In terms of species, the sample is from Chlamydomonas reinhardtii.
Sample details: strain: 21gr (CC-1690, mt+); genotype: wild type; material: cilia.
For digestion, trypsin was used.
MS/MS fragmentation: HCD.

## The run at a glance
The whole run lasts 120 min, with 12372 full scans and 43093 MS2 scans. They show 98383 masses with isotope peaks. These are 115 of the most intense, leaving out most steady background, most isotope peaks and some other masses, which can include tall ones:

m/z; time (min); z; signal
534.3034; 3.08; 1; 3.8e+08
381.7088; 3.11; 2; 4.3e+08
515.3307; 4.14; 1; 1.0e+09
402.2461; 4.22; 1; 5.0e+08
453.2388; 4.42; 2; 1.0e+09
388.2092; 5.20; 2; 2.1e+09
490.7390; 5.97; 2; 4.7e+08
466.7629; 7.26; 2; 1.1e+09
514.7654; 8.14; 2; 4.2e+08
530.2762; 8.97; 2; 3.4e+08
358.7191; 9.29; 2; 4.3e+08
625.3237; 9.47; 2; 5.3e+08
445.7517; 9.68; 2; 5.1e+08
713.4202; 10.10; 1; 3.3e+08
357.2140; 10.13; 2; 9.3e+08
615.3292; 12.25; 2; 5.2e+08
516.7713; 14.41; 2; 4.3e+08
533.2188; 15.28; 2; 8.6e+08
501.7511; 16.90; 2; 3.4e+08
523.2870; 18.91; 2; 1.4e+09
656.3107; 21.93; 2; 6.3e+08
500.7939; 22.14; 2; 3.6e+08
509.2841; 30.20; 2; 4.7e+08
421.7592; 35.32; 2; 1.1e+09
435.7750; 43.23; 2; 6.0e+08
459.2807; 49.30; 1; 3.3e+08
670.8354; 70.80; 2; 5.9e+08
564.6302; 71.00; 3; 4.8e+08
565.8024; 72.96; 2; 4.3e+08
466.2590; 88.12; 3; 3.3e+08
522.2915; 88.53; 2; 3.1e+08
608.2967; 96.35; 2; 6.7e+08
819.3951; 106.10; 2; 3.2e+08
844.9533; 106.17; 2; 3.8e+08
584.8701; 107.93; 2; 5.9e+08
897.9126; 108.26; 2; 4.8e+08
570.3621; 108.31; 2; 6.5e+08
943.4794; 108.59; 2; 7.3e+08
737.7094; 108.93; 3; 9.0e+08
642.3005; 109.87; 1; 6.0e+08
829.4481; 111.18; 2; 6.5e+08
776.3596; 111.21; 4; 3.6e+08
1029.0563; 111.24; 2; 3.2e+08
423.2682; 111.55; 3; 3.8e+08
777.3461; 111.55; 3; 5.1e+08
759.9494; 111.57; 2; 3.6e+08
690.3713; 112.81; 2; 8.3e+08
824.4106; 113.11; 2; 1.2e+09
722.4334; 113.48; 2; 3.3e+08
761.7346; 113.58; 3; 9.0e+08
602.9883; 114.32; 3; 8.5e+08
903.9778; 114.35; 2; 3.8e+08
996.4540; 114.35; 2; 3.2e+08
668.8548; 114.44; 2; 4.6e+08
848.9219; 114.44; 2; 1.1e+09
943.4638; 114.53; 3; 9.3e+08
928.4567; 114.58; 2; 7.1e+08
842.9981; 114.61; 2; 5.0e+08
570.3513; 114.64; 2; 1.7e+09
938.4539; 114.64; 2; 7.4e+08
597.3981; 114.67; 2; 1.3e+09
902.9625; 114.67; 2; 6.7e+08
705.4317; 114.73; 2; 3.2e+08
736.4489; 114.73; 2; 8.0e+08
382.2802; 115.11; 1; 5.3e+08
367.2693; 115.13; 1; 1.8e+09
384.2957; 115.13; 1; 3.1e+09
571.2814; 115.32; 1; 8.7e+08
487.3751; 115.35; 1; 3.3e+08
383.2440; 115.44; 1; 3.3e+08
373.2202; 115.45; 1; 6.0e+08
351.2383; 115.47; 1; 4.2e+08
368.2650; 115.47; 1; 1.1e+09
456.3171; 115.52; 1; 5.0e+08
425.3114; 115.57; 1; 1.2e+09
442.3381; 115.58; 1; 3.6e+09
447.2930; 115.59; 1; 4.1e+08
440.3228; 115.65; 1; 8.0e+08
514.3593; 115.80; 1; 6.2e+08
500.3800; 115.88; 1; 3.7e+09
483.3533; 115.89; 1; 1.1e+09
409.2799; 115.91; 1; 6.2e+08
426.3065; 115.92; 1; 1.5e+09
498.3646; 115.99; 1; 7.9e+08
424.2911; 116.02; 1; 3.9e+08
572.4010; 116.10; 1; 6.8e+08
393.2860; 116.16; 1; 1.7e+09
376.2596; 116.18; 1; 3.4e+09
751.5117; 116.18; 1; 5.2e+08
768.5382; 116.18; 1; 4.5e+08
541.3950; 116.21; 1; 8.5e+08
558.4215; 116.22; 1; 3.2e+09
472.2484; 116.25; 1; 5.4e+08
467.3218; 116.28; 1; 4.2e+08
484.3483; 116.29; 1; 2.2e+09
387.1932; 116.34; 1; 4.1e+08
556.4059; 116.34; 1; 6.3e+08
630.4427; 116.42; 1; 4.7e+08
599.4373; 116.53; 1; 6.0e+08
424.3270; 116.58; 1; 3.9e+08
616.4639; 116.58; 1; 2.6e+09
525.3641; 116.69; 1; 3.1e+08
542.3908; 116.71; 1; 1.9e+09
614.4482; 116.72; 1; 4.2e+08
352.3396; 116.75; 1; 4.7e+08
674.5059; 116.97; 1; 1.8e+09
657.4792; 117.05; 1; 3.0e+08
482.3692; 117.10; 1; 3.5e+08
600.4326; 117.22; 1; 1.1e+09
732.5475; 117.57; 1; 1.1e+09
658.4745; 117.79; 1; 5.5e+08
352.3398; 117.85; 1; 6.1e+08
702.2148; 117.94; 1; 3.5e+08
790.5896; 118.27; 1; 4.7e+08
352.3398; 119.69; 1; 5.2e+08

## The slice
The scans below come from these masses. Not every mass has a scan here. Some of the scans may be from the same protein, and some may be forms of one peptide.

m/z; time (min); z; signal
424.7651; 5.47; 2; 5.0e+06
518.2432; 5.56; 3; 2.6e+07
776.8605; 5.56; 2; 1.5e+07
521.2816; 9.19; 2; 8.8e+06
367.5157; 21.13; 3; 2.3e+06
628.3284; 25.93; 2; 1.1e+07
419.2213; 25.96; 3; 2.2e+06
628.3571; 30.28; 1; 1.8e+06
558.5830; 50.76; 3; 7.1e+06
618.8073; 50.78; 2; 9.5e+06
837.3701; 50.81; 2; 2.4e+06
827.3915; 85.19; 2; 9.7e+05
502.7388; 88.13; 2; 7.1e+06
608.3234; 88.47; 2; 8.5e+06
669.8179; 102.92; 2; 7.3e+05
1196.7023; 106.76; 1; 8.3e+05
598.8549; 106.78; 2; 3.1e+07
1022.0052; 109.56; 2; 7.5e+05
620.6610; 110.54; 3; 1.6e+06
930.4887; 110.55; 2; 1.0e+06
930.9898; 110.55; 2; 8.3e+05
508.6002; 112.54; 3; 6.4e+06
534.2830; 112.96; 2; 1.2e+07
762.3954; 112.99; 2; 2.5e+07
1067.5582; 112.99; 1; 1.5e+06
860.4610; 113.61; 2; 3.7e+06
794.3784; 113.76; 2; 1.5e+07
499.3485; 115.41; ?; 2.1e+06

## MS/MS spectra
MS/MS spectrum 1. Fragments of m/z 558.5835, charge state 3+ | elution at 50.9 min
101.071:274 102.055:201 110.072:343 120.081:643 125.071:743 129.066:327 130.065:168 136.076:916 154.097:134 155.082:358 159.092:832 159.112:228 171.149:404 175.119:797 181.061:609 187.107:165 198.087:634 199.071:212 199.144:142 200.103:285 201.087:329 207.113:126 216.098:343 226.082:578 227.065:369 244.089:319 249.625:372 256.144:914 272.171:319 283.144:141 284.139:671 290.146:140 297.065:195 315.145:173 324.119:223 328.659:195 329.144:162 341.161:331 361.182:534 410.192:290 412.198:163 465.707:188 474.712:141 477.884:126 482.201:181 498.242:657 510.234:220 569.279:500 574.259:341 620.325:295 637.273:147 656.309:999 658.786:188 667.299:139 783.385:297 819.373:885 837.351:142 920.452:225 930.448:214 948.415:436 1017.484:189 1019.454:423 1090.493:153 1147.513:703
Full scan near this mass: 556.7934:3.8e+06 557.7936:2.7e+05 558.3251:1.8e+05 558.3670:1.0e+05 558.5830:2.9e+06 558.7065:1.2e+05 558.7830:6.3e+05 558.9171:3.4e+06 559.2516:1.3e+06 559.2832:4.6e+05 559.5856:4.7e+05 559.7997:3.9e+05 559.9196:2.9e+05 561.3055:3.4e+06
Assignment: QDPWGAAEYSAHADR
Est. probability: 0.99
Other contenders: none close
Protein: PAS domain-containing protein (CHLRE_08g362100v5, A0A2K3DGM5)
Interpreted peaks: a1 at 101.071, Imm-E at 102.055, Imm-H at 110.072, int GA at 129.066, Imm-Y at 136.076, Imm-W at 159.092, y1 at 175.119, int GAA at 200.103, int AE at 201.087, a2 at 216.098, b2-18 at 226.082, b2-17 at 227.065, y4^2 at 249.625, int PW-28 at 256.144, int PW at 284.139, y2 at 290.146, int WGA at 315.145, b3-17 at 324.119, y6^2 at 328.659, int GAAE at 329.144, int PWG at 341.161, y3 at 361.182, y7^2 at 410.192, int PWGA at 412.198, y8-18^2 at 465.707, y8^2 at 474.712, y4 at 498.242, y9^2 at 510.234, y5 at 569.279, y11^2 at 574.259, b6-18 at 637.273, y6 at 656.309, y12-17^2 at 658.786, y12^2 at 667.299, y7 at 819.373, b8-18 at 837.351, y8 at 948.415, y9 at 1019.454, y10 at 1090.493, y11 at 1147.513

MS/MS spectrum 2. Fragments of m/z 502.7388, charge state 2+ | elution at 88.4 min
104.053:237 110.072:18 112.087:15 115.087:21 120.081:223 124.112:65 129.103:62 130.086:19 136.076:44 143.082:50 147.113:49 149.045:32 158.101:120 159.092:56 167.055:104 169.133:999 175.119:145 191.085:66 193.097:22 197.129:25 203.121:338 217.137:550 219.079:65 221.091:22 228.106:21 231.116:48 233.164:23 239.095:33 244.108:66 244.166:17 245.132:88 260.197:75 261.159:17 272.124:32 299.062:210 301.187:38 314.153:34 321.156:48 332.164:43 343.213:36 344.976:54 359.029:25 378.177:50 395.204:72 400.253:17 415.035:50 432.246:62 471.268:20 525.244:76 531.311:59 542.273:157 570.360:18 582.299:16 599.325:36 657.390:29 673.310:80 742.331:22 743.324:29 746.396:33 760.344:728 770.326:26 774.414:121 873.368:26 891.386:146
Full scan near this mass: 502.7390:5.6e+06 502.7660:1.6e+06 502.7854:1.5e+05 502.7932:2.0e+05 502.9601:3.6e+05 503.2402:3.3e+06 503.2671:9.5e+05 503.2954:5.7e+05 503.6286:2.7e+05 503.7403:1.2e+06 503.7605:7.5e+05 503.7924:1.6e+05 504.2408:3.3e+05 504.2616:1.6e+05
Assignment: LMSMFGYR
Est. probability: 0.99
Other contenders: none close
Protein: PAS domain-containing protein (CHLRE_08g362100v5, A0A2K3DGM5)
Interpreted peaks: Imm-M at 104.053, Imm-R-17 at 112.087, Imm-F at 120.081, Imm-Y at 136.076, y1 at 175.119, int MS-28 at 191.085, int GY-28 at 193.097, a2 at 217.137, int MS at 219.079, int GY at 221.091, b2 at 245.132, b3-18 at 314.153, y2-17 at 321.156, b3 at 332.164, y3-17 at 378.177, y3 at 395.204, y4-17 at 525.244, y4 at 542.273, y5 at 673.310, y6-18 at 742.331, y6-17 at 743.324, y6 at 760.344, y7-18 at 873.368, y7 at 891.386

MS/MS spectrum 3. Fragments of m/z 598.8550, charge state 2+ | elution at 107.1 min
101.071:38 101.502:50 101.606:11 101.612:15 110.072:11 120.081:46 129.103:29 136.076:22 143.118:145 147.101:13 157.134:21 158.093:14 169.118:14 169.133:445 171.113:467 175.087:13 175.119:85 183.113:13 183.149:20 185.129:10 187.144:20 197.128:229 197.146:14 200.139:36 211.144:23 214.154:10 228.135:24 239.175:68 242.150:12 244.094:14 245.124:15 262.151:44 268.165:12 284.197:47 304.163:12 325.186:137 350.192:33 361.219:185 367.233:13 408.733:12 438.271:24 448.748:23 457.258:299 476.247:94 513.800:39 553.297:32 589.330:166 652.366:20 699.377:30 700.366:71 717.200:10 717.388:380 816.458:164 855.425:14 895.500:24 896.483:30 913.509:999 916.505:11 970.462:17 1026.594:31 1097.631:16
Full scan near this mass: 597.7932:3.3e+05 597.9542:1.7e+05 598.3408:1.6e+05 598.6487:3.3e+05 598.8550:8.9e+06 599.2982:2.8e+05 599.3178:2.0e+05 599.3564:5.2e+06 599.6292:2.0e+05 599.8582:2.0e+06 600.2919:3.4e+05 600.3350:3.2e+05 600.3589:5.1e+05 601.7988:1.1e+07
Assignment: VAIPVQLDVSR
Est. probability: 0.99
Other contenders: none close
Protein: PAS domain-containing protein (CHLRE_08g362100v5, A0A2K3DGM5)
Interpreted peaks: Imm-Q at 101.071, a2 at 143.118, int AI-28 at 157.134, y1-17 at 158.093, int PV-28 at 169.133, b2 at 171.113, y1 at 175.119, int IP-28 at 183.149, int AI at 185.129, int PV at 197.128, int VQ-28 at 200.139, int IP at 211.144, int QL-28 at 214.154, int VQ at 228.135, int QL at 242.150, y2-17 at 245.124, y2 at 262.151, b3 at 284.197, int PVQ at 325.186, y6-18^2 at 350.192, y3 at 361.219, y7^2 at 408.733, int IPVQ at 438.271, y8-17^2 at 448.748, y8^2 at 457.258, y4 at 476.247, y9^2 at 513.800, int PVQLD at 553.297, y5 at 589.330, int PVQLDV at 652.366, y6-18 at 699.377, y6-17 at 700.366, y6 at 717.388, y7 at 816.458, y8-18 at 895.500, y8-17 at 896.483, y8 at 913.509, y9 at 1026.594, y10 at 1097.631

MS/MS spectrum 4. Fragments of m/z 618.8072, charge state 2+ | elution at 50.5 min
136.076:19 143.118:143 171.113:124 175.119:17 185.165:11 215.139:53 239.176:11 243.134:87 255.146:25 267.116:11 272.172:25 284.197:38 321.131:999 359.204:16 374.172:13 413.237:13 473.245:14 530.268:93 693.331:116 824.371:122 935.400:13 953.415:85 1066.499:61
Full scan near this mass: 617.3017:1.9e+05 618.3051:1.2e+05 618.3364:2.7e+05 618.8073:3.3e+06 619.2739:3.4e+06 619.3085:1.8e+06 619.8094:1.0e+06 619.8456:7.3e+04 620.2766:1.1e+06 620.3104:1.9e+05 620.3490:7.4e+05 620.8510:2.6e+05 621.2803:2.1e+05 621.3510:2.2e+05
Assignment: AVLEMYGNSPR
Est. probability: 0.99
Other contenders: none close
Protein: PAS domain-containing protein (CHLRE_08g362100v5, A0A2K3DGM5)
Interpreted peaks: Imm-Y at 136.076, a2 at 143.118, b2 at 171.113, y1 at 175.119, int LE-28 at 215.139, int LE at 243.134, y2-17 at 255.146, y2 at 272.172, b3 at 284.197, y3 at 359.204, int LEM at 374.172, b4 at 413.237, y4 at 473.245, y5 at 530.268, y6 at 693.331, y7 at 824.371, y8-18 at 935.400, y8 at 953.415, y9 at 1066.499

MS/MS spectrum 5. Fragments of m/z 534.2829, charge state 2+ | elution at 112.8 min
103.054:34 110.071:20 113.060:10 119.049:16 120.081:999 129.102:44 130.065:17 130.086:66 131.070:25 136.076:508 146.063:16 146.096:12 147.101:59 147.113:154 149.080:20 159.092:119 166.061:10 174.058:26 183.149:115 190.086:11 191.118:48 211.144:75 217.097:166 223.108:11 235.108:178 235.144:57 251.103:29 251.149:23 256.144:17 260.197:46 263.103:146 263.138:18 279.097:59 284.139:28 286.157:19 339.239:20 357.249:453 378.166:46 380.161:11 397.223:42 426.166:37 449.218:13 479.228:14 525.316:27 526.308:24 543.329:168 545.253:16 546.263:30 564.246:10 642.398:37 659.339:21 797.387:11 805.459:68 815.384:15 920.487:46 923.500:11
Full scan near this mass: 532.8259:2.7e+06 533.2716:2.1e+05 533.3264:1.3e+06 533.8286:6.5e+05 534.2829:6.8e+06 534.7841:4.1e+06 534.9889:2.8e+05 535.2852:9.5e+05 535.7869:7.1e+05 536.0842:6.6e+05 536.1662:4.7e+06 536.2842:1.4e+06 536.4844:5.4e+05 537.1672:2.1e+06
Assignment: FDYVWPIK
Est. probability: 0.99
Other contenders: none close
Protein: PAS domain-containing protein (CHLRE_08g362100v5, A0A2K3DGM5)
Interpreted peaks: Imm-F at 120.081, y1-18 at 129.102, y1-17 at 130.086, Imm-Y at 136.076, y1 at 147.113, Imm-W at 159.092, int PI-28 at 183.149, int PI at 211.144, a2 at 235.108, int YV-28 at 235.144, int DY-28 at 251.103, int WP-28 at 256.144, y2 at 260.197, b2 at 263.103, int YV at 263.138, int DY at 279.097, int WP at 284.139, int VW at 286.157, y3-18 at 339.239, y3 at 357.249, int DYV at 378.166, int WPI at 397.223, b3 at 426.166, int YVW at 449.218, y4-18 at 525.316, y4-17 at 526.308, y4 at 543.329, int DYVW at 564.246, y5 at 642.398, y6 at 805.459, y7 at 920.487

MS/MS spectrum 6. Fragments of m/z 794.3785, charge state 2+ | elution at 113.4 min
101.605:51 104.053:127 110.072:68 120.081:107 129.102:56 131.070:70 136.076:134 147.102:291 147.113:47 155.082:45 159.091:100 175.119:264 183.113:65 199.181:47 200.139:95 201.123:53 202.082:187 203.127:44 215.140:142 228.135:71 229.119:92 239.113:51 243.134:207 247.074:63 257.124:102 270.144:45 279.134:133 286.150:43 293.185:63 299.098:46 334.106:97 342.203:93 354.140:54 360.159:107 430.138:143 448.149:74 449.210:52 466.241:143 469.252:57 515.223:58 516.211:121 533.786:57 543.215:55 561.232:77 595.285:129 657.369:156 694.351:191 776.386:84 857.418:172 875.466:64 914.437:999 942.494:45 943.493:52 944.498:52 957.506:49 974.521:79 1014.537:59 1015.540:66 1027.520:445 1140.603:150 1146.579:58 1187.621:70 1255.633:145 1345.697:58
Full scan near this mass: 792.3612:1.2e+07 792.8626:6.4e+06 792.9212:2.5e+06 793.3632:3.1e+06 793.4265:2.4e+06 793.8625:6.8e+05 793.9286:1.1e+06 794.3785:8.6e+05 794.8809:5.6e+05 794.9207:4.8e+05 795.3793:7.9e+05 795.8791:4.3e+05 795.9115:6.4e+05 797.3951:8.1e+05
Assignment: GGSMDLLGYVEYQR
Est. probability: 0.99
Other contenders: none close
Protein: PAS domain-containing protein (CHLRE_08g362100v5, A0A2K3DGM5)
Interpreted peaks: Imm-M at 104.053, Imm-Y at 136.076, y1 at 175.119, int DL-28 at 201.123, b3 at 202.082, int DL at 229.119, int MD at 247.074, y2-17 at 286.150, int SMD at 334.106, int DLL at 342.203, int MDL at 360.159, b5-18 at 430.138, b5 at 448.149, y3-17 at 449.210, y3 at 466.241, b6 at 561.232, y4 at 595.285, y5 at 694.351, y6 at 857.418, y7 at 914.437, y8 at 1027.520, y9 at 1140.603, y10 at 1255.633

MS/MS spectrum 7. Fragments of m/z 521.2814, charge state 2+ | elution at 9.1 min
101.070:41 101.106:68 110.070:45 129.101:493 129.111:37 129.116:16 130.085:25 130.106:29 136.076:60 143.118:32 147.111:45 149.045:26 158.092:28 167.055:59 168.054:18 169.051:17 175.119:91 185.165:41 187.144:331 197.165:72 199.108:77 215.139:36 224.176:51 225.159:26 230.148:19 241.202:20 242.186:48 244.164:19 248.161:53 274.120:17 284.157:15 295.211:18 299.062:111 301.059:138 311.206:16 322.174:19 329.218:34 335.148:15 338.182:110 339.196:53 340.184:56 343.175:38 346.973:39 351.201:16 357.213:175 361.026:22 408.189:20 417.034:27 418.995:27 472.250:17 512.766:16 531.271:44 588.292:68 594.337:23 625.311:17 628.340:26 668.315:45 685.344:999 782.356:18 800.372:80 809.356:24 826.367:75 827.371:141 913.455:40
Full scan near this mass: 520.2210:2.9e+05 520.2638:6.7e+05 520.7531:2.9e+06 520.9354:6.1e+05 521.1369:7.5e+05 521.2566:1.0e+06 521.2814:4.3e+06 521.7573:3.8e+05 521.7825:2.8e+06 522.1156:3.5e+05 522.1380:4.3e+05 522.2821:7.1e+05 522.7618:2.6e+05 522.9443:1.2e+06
Assignment: KLDPGPVC(cam)R
Est. probability: 0.99
Other contenders: none close
Protein: PAS domain-containing protein (CHLRE_08g362100v5, A0A2K3DGM5)
Interpreted peaks: a1 at 101.106, y1-17 at 158.092, y1 at 175.119, b2-18 at 224.176, b2-17 at 225.159, b2 at 242.186, a3 at 329.218, y2 at 335.148, b3-17 at 340.184, y6^2 at 343.175, int PGPV at 351.201, b3 at 357.213, precursor-17^2 at 512.766, y4 at 531.271, y5 at 588.292, y6-17 at 668.315, y6 at 685.344, y7-18 at 782.356, y7 at 800.372, y8 at 913.455

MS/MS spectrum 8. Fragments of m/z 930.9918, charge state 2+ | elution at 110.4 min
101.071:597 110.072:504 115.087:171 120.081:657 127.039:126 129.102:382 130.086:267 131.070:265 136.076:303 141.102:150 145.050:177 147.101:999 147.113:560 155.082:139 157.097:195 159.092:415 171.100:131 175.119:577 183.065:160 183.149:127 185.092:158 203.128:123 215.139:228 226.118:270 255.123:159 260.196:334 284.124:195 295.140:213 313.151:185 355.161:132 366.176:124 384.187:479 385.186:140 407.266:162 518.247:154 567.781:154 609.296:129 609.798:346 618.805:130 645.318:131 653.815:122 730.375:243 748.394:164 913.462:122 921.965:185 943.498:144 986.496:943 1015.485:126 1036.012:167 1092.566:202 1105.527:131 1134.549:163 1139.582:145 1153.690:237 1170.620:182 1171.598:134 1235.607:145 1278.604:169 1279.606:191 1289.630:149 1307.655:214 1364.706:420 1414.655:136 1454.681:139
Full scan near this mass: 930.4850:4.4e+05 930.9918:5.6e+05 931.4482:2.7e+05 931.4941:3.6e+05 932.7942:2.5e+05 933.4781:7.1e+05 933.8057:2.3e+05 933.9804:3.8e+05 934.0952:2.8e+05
Assignment: SPQALGHSGAEVTAFFIK as its M+1 isotope
Est. probability: 0.99
Other contenders: none close
Protein: PAS domain-containing protein (CHLRE_08g362100v5, A0A2K3DGM5)
Interpreted peaks: Imm-Q at 101.071, Imm-H at 110.072, Imm-F at 120.081, y1-18 at 129.102, y1-17 at 130.086, y1 at 147.113, a2 at 157.097, b2 at 185.092, y2 at 260.196, b3-18 at 295.140, b3 at 313.151, b4-18 at 366.176, b4 at 384.187, y3 at 407.266, b11^2 at 518.247, b12^2 at 567.781, b13-18^2 at 609.296, b13-17^2 at 609.798, precursor-17^2 at 921.965, b12 at 1134.549, b13 at 1235.607

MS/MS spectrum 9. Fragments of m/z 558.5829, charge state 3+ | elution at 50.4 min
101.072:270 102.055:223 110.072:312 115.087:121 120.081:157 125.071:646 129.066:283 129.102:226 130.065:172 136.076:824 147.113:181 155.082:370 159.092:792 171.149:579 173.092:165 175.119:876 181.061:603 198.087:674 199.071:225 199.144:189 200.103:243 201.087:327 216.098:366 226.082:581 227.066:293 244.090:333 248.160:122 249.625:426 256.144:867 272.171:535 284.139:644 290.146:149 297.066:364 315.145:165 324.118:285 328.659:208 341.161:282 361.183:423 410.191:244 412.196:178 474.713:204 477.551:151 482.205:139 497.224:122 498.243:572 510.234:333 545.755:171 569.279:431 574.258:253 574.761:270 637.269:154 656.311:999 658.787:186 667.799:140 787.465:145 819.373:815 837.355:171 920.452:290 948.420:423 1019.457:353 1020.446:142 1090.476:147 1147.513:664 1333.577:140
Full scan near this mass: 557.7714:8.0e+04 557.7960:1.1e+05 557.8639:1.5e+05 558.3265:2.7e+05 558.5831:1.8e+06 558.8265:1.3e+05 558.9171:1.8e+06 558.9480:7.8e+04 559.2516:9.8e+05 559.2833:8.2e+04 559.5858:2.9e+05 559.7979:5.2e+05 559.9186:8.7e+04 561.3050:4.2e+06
Same precursor as scan 1. Shared peaks include scan 1's y7, y7^2, y8, y8^2, y9, y9^2, y11 and y11^2.
Assignment: QDPWGAAEYSAHADR
Est. probability: 0.99
Other contenders: none close
Protein: PAS domain-containing protein (CHLRE_08g362100v5, A0A2K3DGM5)
Interpreted peaks: a1 at 101.072, Imm-E at 102.055, Imm-H at 110.072, int GA at 129.066, Imm-Y at 136.076, Imm-W at 159.092, int AE-28 at 173.092, y1 at 175.119, int GAA at 200.103, int AE at 201.087, a2 at 216.098, b2-18 at 226.082, b2-17 at 227.066, b2 at 244.090, y4^2 at 249.625, int PW-28 at 256.144, int PW at 284.139, y2 at 290.146, int WGA at 315.145, b3-17 at 324.118, y6^2 at 328.659, int PWG at 341.161, y3 at 361.183, y7^2 at 410.191, int PWGA at 412.196, y8^2 at 474.713, y13^3 at 477.551, y4 at 498.243, y9^2 at 510.234, y10^2 at 545.755, y5 at 569.279, y11^2 at 574.258, y11^2 M+1 at 574.761, b6-18 at 637.269, y6 at 656.311, y12-17^2 at 658.787, y7 at 819.373, b8-18 at 837.355, y8 at 948.420, y9 at 1019.457, y11 at 1147.513, y12 at 1333.577

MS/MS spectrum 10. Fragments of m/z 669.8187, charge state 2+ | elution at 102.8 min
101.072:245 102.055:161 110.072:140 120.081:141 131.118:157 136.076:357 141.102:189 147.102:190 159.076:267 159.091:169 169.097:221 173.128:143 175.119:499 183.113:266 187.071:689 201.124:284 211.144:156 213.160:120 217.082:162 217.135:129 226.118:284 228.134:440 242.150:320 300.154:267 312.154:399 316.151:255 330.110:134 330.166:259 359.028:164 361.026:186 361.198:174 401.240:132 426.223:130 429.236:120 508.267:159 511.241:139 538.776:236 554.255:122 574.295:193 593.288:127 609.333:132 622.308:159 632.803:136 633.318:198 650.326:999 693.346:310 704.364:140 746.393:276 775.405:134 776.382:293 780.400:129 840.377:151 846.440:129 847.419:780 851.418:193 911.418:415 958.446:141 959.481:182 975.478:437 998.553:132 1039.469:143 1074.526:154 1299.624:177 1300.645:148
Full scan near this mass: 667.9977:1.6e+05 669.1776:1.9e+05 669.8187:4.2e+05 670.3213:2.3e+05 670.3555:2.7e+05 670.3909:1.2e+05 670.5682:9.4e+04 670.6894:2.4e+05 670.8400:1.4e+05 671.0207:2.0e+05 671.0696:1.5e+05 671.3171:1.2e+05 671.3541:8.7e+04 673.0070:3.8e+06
Assignment: DALQAM(ox)ANFWR
Est. probability: 0.99
Other contenders: none close
Protein: PAS domain-containing protein (CHLRE_08g362100v5, A0A2K3DGM5)
Interpreted peaks: Imm-Q at 101.072, Imm-F at 120.081, a2 at 159.076, Imm-W at 159.091, y1 at 175.119, b2 at 187.071, b3 at 300.154, y2 at 361.198, y3 at 508.267, y4 at 622.308, y5 at 693.346, y6-64 at 776.382, y6 at 840.377, y7-64 at 847.419, y7 at 911.418, y8-64 at 975.478, y8 at 1039.469

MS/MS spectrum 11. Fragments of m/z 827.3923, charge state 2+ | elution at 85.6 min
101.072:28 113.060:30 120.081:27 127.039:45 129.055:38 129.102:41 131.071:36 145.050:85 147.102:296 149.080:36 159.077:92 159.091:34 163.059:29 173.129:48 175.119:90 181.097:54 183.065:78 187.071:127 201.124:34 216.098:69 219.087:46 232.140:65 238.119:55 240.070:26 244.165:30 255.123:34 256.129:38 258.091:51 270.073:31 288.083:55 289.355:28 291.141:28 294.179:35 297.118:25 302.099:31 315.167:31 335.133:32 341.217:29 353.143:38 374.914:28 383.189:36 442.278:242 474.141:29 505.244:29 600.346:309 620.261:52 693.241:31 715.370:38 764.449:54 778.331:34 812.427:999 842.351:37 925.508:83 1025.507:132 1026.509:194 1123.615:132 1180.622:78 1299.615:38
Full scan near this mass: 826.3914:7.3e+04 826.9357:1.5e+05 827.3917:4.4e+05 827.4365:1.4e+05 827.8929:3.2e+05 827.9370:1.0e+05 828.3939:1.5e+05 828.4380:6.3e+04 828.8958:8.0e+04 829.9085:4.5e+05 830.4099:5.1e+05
Assignment: DADGDGPTLPDGTPIGR
Est. probability: 0.99
Other contenders: none close
Protein: PAS domain-containing protein (CHLRE_08g362100v5, A0A2K3DGM5)
Interpreted peaks: a2 at 159.077, y1 at 175.119, b2 at 187.071, y2 at 232.140, int GPT-18 at 238.119, int GPT at 256.129, int DGD at 288.083, b3 at 302.099, y4 at 442.278, b5 at 474.141, y6 at 600.346, y7 at 715.370, y8 at 812.427, b9 at 842.351, y9 at 925.508, y11 at 1123.615, y12 at 1180.622

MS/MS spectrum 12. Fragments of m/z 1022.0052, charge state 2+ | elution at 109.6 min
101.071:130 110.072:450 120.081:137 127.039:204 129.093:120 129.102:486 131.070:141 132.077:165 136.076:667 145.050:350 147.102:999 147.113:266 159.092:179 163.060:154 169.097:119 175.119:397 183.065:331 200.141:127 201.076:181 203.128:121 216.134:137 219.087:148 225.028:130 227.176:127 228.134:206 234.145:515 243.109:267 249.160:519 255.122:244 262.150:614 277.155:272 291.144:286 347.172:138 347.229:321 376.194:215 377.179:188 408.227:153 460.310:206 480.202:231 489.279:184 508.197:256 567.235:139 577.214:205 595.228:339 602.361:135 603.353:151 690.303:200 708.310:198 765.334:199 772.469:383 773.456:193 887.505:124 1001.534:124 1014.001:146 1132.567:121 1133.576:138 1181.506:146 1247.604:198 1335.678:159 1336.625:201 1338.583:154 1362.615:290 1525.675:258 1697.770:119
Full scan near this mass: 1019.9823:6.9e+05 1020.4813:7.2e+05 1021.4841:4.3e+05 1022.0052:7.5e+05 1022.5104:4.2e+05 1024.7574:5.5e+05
Assignment: YLNLYNDM(ox)NNGILLNSR
Est. probability: 0.90
Other contenders: none close
Protein: a variant or close relative of PAS domain-containing protein (CHLRE_08g362100v5, A0A2K3DGM5)
Interpreted peaks: Imm-Y at 136.076, y1 at 175.119, a2 at 249.160, y2 at 262.150, b2 at 277.155, y3 at 376.194, y4 at 489.279, y5 at 602.361, y7 at 772.469

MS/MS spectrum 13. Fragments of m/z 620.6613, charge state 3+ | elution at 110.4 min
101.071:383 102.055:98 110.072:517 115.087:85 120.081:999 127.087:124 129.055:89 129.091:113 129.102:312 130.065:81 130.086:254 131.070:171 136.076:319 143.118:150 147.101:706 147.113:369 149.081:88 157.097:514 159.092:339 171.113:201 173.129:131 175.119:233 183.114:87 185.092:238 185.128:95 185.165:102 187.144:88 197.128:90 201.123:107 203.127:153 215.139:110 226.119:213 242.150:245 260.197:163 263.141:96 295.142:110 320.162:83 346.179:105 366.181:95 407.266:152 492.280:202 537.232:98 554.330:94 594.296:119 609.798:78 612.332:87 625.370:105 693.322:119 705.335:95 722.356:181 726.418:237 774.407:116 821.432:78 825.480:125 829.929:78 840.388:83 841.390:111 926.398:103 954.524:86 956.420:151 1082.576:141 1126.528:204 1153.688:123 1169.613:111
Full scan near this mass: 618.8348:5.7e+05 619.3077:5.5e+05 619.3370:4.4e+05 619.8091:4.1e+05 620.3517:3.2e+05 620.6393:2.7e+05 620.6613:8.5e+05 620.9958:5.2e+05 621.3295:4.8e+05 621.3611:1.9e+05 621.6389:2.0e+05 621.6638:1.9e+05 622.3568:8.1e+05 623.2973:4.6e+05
Assignment: SPQALGHSGAEVTAFFIK
Est. probability: 0.99
Other contenders: none close
Protein: PAS domain-containing protein (CHLRE_08g362100v5, A0A2K3DGM5)
Interpreted peaks: Imm-Q at 101.071, Imm-E at 102.055, Imm-H at 110.072, Imm-F at 120.081, y1-18 at 129.102, y1-17 at 130.086, int LG-28 at 143.118, y1 at 147.113, a2 at 157.097, int LG at 171.113, int VT-28 at 173.129, int VT-18 at 183.114, b2 at 185.092, int AL at 185.128, int VT at 201.123, int PQ at 226.119, int ALG at 242.150, y2 at 260.197, b3-18 at 295.142, int TAF at 320.162, b7^2 at 346.179, b4-18 at 366.181, y3 at 407.266, y4 at 554.330, b13-17^2 at 609.798, y5 at 625.370, y6 at 726.418, y15^2 at 774.407, y7 at 825.480, y16-17^2 at 829.929, y8 at 954.524, y10 at 1082.576, y11 at 1169.613

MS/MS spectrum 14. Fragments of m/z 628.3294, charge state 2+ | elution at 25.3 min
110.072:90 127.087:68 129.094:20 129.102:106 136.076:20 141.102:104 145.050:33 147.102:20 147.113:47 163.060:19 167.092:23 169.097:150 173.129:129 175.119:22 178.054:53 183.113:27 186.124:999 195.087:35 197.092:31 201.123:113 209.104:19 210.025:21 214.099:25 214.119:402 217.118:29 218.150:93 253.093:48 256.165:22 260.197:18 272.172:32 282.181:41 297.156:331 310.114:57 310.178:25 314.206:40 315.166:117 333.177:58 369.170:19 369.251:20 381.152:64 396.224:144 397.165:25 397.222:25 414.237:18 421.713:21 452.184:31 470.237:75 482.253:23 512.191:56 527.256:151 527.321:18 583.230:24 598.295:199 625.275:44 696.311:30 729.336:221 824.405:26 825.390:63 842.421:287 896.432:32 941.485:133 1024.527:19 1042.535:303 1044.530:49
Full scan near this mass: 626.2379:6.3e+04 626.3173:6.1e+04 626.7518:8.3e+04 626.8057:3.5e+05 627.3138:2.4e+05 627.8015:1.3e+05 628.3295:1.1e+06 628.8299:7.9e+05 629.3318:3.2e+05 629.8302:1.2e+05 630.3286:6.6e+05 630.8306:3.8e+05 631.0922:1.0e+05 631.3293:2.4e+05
Assignment: NVTVLMAGHDAK
Est. probability: 0.99
Other contenders: none close
Protein: PAS domain-containing protein (CHLRE_08g362100v5, A0A2K3DGM5)
Interpreted peaks: Imm-H at 110.072, y1-18 at 129.102, y1 at 147.113, int GH-28 at 167.092, a2 at 186.124, int GH at 195.087, b2-17 at 197.092, y2-17 at 201.123, b2 at 214.119, y2 at 218.150, int HD at 253.093, b3-18 at 297.156, int GHD at 310.114, int TVL at 314.206, b3 at 315.166, y3 at 333.177, int AGHD at 381.152, b4-18 at 396.224, int MAGH at 397.165, b4 at 414.237, y8^2 at 421.713, y4 at 470.237, y5 at 527.256, b5 at 527.321, y6 at 598.295, y7 at 729.336, y8-18 at 824.405, y8-17 at 825.390, y8 at 842.421, y9 at 941.485, y10-18 at 1024.527, y10 at 1042.535

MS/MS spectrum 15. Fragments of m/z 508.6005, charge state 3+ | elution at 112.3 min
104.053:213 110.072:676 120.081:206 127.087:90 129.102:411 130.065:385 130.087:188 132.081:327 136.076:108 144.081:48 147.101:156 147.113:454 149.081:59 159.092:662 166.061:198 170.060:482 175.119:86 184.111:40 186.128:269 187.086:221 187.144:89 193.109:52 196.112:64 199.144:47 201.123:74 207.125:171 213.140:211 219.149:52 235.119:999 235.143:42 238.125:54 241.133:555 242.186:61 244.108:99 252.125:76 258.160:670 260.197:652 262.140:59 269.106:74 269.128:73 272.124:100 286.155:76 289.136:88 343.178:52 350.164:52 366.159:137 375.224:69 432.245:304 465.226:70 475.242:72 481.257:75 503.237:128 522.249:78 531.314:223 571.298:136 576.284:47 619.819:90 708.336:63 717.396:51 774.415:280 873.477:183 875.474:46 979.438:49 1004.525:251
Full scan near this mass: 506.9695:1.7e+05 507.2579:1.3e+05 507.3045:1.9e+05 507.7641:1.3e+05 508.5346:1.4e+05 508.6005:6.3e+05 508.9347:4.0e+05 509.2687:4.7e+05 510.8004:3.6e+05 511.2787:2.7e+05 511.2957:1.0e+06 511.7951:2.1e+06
Assignment: WVPHMVGWVGDLK
Est. probability: 0.99
Other contenders: none close
Protein: PAS domain-containing protein (CHLRE_08g362100v5, A0A2K3DGM5)
Interpreted peaks: Imm-M at 104.053, Imm-H at 110.072, y1-18 at 129.102, y1-17 at 130.087, y1 at 147.113, Imm-W at 159.092, int PH-28 at 207.125, int PH at 235.119, y2-18 at 242.186, int GW at 244.108, a2 at 258.160, y2 at 260.197, int HM at 269.106, int VGD at 272.124, b2 at 286.155, int VGW at 343.178, int PHM at 366.159, y3 at 375.224, y4 at 432.245, int VPHM at 465.226, int PHMVG at 522.249, y5 at 531.314, y10^2 at 571.298, y11^2 at 619.819, y6 at 717.396, y7 at 774.415, y8 at 873.477, y9 at 1004.525

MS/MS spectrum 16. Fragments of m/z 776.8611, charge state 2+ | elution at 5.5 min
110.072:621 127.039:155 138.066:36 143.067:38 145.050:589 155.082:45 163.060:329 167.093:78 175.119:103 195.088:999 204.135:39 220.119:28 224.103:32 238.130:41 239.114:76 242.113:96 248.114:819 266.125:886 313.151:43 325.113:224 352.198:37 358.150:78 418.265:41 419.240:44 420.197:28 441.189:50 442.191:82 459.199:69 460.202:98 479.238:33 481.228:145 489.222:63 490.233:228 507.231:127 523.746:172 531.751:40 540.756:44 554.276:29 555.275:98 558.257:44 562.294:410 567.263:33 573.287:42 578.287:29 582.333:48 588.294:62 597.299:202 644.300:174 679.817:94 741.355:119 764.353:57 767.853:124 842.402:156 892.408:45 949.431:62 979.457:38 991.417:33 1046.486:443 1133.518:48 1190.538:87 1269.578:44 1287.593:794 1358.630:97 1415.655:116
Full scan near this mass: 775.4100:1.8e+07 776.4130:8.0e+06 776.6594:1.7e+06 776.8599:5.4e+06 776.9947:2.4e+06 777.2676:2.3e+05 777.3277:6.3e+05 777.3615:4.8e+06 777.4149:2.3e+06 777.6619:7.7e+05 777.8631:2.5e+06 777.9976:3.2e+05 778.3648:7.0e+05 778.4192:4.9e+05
Assignment: HGAPGSPGGASDGGTTAR
Est. probability: 0.99
Other contenders: none close
Protein: PAS domain-containing protein (CHLRE_08g362100v5, A0A2K3DGM5)
Interpreted peaks: Imm-H at 110.072, int PG at 155.082, a2 at 167.093, y1 at 175.119, b2 at 195.088, int PGS-18 at 224.103, a3 at 238.130, int PGS at 242.113, b3-18 at 248.114, b3 at 266.125, int APGS at 313.151, b5 at 420.197, a6 at 479.238, b6-18 at 489.222, b6 at 507.231, y12^2 at 523.746, y13-18^2 at 558.257, y6 at 562.294, y13^2 at 567.263, y15^2 at 644.300, y16^2 at 679.817, y8 at 764.353, precursor-18^2 at 767.853, y10 at 892.408, y11 at 949.431, b12 at 991.417, y12 at 1046.486, y13 at 1133.518, y14 at 1190.538, y15-18 at 1269.578, y15 at 1287.593, y16 at 1358.630, y17 at 1415.655

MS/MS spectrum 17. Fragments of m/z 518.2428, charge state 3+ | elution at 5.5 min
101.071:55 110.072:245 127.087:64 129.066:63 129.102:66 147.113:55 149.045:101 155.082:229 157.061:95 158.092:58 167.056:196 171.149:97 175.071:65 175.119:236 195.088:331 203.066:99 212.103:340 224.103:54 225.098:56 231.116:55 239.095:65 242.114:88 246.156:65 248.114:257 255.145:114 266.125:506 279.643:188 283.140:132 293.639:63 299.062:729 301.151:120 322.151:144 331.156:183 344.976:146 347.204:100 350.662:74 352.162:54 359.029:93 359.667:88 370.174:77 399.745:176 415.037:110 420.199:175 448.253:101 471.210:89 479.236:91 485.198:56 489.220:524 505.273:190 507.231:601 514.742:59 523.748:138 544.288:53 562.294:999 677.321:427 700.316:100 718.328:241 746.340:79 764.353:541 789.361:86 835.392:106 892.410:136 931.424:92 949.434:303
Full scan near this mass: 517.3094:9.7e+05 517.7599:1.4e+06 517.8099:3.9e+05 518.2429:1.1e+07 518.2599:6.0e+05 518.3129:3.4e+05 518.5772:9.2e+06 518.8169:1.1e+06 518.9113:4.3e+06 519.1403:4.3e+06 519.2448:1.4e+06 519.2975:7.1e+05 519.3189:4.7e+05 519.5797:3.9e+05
The same neutral mass as scan 16, in a different charge state and at about the same time. Recurring here: scan 16's b5, b6, y1, y6, y8, y10, y11 and y12^2.
Assignment: HGAPGSPGGASDGGTTAR
Est. probability: 0.99
Other contenders: none close
Protein: PAS domain-containing protein (CHLRE_08g362100v5, A0A2K3DGM5)
Interpreted peaks: int GA-28 at 101.071, Imm-H at 110.072, int PG-28 at 127.087, int GA at 129.066, int PG at 155.082, y1-17 at 158.092, int SD-28 at 175.071, y1 at 175.119, b2 at 195.088, int SD at 203.066, int PGG at 212.103, int PGS-18 at 224.103, int PGS at 242.114, y2 at 246.156, b3-18 at 248.114, b3 at 266.125, int GAPG at 283.140, b7-18^2 at 293.639, b8-18^2 at 322.151, b8^2 at 331.156, y3 at 347.204, b9-18^2 at 350.662, b9^2 at 359.667, int PGGAS at 370.174, b5 at 420.199, y4 at 448.253, a6 at 479.236, int PGGASD at 485.198, b6-18 at 489.220, y5 at 505.273, b6 at 507.231, y12-18^2 at 514.742, y12^2 at 523.748, y6-18 at 544.288, y6 at 562.294, y7 at 677.321, b9-18 at 700.316, b9 at 718.328, y8-18 at 746.340, y8 at 764.353, b10 at 789.361, y9 at 835.392, y10 at 892.410, y11-18 at 931.424, y11 at 949.434

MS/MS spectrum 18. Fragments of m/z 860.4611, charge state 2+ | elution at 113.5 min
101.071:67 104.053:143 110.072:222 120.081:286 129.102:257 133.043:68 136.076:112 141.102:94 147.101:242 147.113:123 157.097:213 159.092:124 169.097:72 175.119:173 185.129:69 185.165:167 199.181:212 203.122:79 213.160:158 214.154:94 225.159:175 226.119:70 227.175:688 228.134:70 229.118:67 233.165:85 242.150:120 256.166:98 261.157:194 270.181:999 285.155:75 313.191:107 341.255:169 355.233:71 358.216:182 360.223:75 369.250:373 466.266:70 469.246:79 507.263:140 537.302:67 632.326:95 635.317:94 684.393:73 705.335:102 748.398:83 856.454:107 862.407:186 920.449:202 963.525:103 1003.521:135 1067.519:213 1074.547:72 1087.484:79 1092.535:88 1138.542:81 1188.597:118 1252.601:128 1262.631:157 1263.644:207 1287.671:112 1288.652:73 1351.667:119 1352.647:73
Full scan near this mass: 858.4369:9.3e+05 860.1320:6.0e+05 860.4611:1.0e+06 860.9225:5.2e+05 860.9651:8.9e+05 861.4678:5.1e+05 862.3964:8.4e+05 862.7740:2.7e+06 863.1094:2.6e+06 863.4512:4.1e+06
Assignment: GVLVVNAFGDIQM(ox)VNK
Est. probability: 0.99
Other contenders: none close
Protein: PAS domain-containing protein (CHLRE_08g362100v5, A0A2K3DGM5)
Interpreted peaks: Imm-Q at 101.071, Imm-M at 104.053, Imm-F at 120.081, a2 at 129.102, y1 at 147.113, b2 at 157.097, y2 at 261.157, b3 at 270.181, int VNA at 285.155, a4 at 341.255, y3 at 360.223, b4 at 369.250, y4 at 507.263, y5 at 635.317, y6 at 748.398, y8-64 at 856.454, y8 at 920.449, y9-64 at 1003.521, y9 at 1067.519, y10 at 1138.542, y11-64 at 1188.597, y11 at 1252.601, y12-64 at 1287.671, y12 at 1351.667

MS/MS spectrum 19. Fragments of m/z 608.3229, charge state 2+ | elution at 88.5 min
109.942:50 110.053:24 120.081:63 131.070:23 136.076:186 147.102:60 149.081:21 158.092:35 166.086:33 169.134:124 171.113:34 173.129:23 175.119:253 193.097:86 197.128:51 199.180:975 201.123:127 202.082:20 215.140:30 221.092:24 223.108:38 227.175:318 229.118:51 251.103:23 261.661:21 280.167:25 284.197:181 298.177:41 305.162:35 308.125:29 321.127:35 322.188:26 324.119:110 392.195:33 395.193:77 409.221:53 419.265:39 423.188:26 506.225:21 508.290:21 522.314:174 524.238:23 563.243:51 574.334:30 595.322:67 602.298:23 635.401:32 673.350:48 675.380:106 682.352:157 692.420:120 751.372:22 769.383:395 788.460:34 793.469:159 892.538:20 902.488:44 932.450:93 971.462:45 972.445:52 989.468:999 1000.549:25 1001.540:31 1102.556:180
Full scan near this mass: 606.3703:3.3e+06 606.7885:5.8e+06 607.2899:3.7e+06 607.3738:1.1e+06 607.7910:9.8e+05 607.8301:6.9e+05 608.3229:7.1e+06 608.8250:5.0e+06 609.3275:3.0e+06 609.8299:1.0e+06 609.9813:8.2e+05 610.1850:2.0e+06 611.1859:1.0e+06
Assignment: ILGYSSSVSFR
Est. probability: 0.99
Other contenders: none close
Protein: PAS domain-containing protein (CHLRE_08g362100v5, A0A2K3DGM5)
Interpreted peaks: Imm-F at 120.081, Imm-Y at 136.076, y1-17 at 158.092, int LG at 171.113, y1 at 175.119, int GY-28 at 193.097, a2 at 199.180, int GY at 221.092, int YS-28 at 223.108, b2 at 227.175, int YS at 251.103, b3 at 284.197, y2-17 at 305.162, int GYS at 308.125, y2 at 322.188, y3-17 at 392.195, y3 at 409.221, y4 at 508.290, y5 at 595.322, y6 at 682.352, y7-18 at 751.372, y7 at 769.383, y8 at 932.450, y9-18 at 971.462, y9-17 at 972.445, y9 at 989.468, y10 at 1102.556

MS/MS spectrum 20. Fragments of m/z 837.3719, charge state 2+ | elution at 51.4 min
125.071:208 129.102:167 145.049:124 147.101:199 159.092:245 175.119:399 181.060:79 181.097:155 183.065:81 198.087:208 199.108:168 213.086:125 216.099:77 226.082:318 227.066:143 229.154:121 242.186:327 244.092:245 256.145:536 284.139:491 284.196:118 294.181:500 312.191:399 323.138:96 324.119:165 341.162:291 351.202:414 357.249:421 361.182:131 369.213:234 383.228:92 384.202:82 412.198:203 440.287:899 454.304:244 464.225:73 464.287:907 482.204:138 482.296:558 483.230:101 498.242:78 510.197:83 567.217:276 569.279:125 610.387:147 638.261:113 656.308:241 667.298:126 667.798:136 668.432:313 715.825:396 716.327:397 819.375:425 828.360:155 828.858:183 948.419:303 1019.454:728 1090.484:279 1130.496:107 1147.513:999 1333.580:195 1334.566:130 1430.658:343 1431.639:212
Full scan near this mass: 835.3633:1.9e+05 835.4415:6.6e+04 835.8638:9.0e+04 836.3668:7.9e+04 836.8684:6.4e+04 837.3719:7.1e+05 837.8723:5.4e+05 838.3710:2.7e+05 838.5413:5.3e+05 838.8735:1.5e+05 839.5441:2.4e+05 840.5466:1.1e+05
Same neutral mass as scan 1, in a different charge state and at about the same time. Recurring here: scan 1's y5, y6, y7, y8, y9, y10, y11 and y12^2.
Assignment: QDPWGAAEYSAHADR
Est. probability: 0.99
Other contenders: none close
Protein: PAS domain-containing protein (CHLRE_08g362100v5, A0A2K3DGM5)
Interpreted peaks: Imm-W at 159.092, y1 at 175.119, int DP at 213.086, a2 at 216.099, b2-18 at 226.082, b2-17 at 227.066, b2 at 244.092, int PW-28 at 256.145, int PW at 284.139, b3-18 at 323.138, b3-17 at 324.119, int PWG at 341.162, y3 at 361.182, int PWGA at 412.198, y4 at 498.242, b4-17 at 510.197, b5-17 at 567.217, y5 at 569.279, b6-17 at 638.261, y6 at 656.308, y12^2 at 667.298, y12^2 M+1 at 667.798, y13^2 at 715.825, y13^2 M+1 at 716.327, y7 at 819.375, precursor-18^2 at 828.360, precursor-17^2 at 828.858, y8 at 948.419, y9 at 1019.454, y10 at 1090.484, y11-17 at 1130.496, y11 at 1147.513, y12 at 1333.580, y13 at 1430.658

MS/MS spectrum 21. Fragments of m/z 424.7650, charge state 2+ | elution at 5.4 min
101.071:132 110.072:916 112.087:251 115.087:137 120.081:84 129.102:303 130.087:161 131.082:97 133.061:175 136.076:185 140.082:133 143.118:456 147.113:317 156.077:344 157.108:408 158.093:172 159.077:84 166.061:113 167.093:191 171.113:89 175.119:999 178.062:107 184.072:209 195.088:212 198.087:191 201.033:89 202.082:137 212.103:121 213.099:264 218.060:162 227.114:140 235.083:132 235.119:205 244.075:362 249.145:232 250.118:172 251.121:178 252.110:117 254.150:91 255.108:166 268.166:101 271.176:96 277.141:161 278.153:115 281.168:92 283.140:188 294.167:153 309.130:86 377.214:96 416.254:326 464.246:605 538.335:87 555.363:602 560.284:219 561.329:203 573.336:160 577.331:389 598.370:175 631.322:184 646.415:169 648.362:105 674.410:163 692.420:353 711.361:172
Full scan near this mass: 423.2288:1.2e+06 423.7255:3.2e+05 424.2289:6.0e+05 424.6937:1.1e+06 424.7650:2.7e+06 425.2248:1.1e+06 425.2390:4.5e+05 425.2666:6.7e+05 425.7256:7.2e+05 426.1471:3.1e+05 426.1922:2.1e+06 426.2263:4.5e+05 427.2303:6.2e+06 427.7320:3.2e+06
Assignment: RHPGLLR
Est. probability: 0.99
Other contenders: none close
Protein: PAS domain-containing protein (CHLRE_08g362100v5, A0A2K3DGM5)
Interpreted peaks: Imm-H at 110.072, Imm-R-17 at 112.087, y1-18 at 157.108, y1-17 at 158.093, y1 at 175.119, int PGL at 268.166, y2-17 at 271.176, b2-17 at 277.141, b5^2 at 281.168, b2 at 294.167, precursor-17^2 at 416.254, y5-17 at 538.335, y5 at 555.363, b5 at 561.329, a6 at 646.415, b6 at 674.410, y6 at 692.420

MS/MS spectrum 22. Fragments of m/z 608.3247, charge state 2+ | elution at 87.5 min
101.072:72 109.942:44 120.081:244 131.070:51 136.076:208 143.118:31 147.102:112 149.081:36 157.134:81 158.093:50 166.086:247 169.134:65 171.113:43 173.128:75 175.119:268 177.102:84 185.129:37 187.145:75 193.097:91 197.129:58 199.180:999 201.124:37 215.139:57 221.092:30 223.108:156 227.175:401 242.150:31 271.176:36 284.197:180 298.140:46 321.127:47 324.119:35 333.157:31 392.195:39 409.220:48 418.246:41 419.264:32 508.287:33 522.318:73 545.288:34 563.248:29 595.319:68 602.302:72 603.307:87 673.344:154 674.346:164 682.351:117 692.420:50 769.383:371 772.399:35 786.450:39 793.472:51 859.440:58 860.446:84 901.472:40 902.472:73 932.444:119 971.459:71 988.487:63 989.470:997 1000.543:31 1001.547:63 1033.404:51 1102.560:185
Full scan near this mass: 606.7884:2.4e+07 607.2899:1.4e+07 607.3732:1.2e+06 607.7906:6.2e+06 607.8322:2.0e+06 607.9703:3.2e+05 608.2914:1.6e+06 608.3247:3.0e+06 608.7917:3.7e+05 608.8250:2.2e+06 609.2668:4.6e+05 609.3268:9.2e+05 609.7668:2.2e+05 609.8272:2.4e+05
Same precursor as scan 19. Shared peaks include that scan's y3, y4, y5, y6, y7, y8, y9 and y10.
Assignment: ILGYSSSVSFR
Est. probability: 0.99
Other contenders: none close
Protein: PAS domain-containing protein (CHLRE_08g362100v5, A0A2K3DGM5)
Interpreted peaks: Imm-F at 120.081, Imm-Y at 136.076, int LG-28 at 143.118, y1-17 at 158.093, int LG at 171.113, y1 at 175.119, int GY-28 at 193.097, a2 at 199.180, int GY at 221.092, b2 at 227.175, b3 at 284.197, y3-17 at 392.195, y3 at 409.220, y4 at 508.287, y5 at 595.319, y6 at 682.351, y7 at 769.383, y8 at 932.444, y9-18 at 971.459, y9 at 989.470, y10 at 1102.560

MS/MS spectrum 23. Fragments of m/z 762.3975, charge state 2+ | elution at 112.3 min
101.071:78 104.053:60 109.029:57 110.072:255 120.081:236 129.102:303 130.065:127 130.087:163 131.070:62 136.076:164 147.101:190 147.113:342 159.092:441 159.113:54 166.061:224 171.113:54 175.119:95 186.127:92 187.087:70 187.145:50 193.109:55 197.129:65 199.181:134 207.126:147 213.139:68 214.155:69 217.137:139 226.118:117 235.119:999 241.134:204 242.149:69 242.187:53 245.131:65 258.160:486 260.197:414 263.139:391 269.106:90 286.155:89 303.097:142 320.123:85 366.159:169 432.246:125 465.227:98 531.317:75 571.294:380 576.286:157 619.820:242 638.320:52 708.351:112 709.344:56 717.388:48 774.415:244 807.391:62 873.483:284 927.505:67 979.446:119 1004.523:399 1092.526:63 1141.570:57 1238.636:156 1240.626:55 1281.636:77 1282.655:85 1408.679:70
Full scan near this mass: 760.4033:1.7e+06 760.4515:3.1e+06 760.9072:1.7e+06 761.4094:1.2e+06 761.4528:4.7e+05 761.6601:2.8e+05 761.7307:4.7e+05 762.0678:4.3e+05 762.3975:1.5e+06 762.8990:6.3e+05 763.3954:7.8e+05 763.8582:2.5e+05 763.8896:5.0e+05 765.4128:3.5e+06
Same neutral mass as scan 15, at another charge and at about the same time. Shared peaks include scan 15's y4, y5, y6, y7, y8, y9, y10^2 and y11^2.
Assignment: WVPHMVGWVGDLK
Est. probability: 0.99
Other contenders: none close
Protein: PAS domain-containing protein (CHLRE_08g362100v5, A0A2K3DGM5)
Interpreted peaks: Imm-M at 104.053, Imm-H at 110.072, y1-18 at 129.102, y1-17 at 130.087, y1 at 147.113, Imm-W at 159.092, int VP at 197.129, int PH-28 at 207.126, int PH at 235.119, y2-18 at 242.187, a2 at 258.160, y2 at 260.197, int HM at 269.106, b2 at 286.155, int PHM at 366.159, y4 at 432.246, int VPHM at 465.227, y5 at 531.317, y10^2 at 571.294, y11^2 at 619.820, y6 at 717.388, y7 at 774.415, b7 at 807.391, y8 at 873.483, y9 at 1004.523, y11 at 1238.636

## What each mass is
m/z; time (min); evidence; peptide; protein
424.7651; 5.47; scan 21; RHPGLLR; PAS domain-containing protein (A0A2K3DGM5)
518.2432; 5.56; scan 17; HGAPGSPGGASDGGTTAR; PAS domain-containing protein (A0A2K3DGM5)
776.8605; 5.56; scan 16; HGAPGSPGGASDGGTTAR; PAS domain-containing protein (A0A2K3DGM5)
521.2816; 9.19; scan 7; KLDPGPVC(cam)R; PAS domain-containing protein (A0A2K3DGM5)
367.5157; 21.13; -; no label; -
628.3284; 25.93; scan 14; NVTVLMAGHDAK; PAS domain-containing protein (A0A2K3DGM5)
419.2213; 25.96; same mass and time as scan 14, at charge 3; NVTVLMAGHDAK; PAS domain-containing protein (A0A2K3DGM5)
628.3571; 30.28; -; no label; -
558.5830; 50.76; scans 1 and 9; QDPWGAAEYSAHADR; PAS domain-containing protein (A0A2K3DGM5)
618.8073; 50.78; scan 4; AVLEMYGNSPR; PAS domain-containing protein (A0A2K3DGM5)
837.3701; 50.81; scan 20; QDPWGAAEYSAHADR; PAS domain-containing protein (A0A2K3DGM5)
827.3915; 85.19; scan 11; DADGDGPTLPDGTPIGR; PAS domain-containing protein (A0A2K3DGM5)
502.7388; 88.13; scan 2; LMSMFGYR; PAS domain-containing protein (A0A2K3DGM5)
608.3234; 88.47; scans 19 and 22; ILGYSSSVSFR; PAS domain-containing protein (A0A2K3DGM5)
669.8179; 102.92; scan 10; DALQAM(ox)ANFWR; PAS domain-containing protein (A0A2K3DGM5)
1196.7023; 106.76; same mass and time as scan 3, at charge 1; VAIPVQLDVSR; PAS domain-containing protein (A0A2K3DGM5)
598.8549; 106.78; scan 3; VAIPVQLDVSR; PAS domain-containing protein (A0A2K3DGM5)
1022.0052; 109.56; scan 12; YLNLYNDM(ox)NNGILLNSR; a variant or close relative of PAS domain-containing protein (A0A2K3DGM5)
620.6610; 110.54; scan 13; SPQALGHSGAEVTAFFIK; PAS domain-containing protein (A0A2K3DGM5)
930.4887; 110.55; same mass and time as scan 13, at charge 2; SPQALGHSGAEVTAFFIK; PAS domain-containing protein (A0A2K3DGM5)
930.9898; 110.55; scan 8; SPQALGHSGAEVTAFFIK as its M+1 isotope; PAS domain-containing protein (A0A2K3DGM5)
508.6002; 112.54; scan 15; WVPHMVGWVGDLK; PAS domain-containing protein (A0A2K3DGM5)
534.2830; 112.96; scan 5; FDYVWPIK; PAS domain-containing protein (A0A2K3DGM5)
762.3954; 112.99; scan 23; WVPHMVGWVGDLK; PAS domain-containing protein (A0A2K3DGM5)
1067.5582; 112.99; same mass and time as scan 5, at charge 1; FDYVWPIK; PAS domain-containing protein (A0A2K3DGM5)
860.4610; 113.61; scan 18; GVLVVNAFGDIQM(ox)VNK; PAS domain-containing protein (A0A2K3DGM5)
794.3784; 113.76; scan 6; GGSMDLLGYVEYQR; PAS domain-containing protein (A0A2K3DGM5)
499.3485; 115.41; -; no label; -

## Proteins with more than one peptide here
- Scans 1, 2, 3, 4, 5, 6, 7, 8, 9, 10, 11, 12, 13, 14, 15, 16, 17, 18, 19, 20, 21, 22 and 23: 17 peptides of PAS domain-containing protein (CHLRE_08g362100v5, A0A2K3DGM5) or of its close relatives.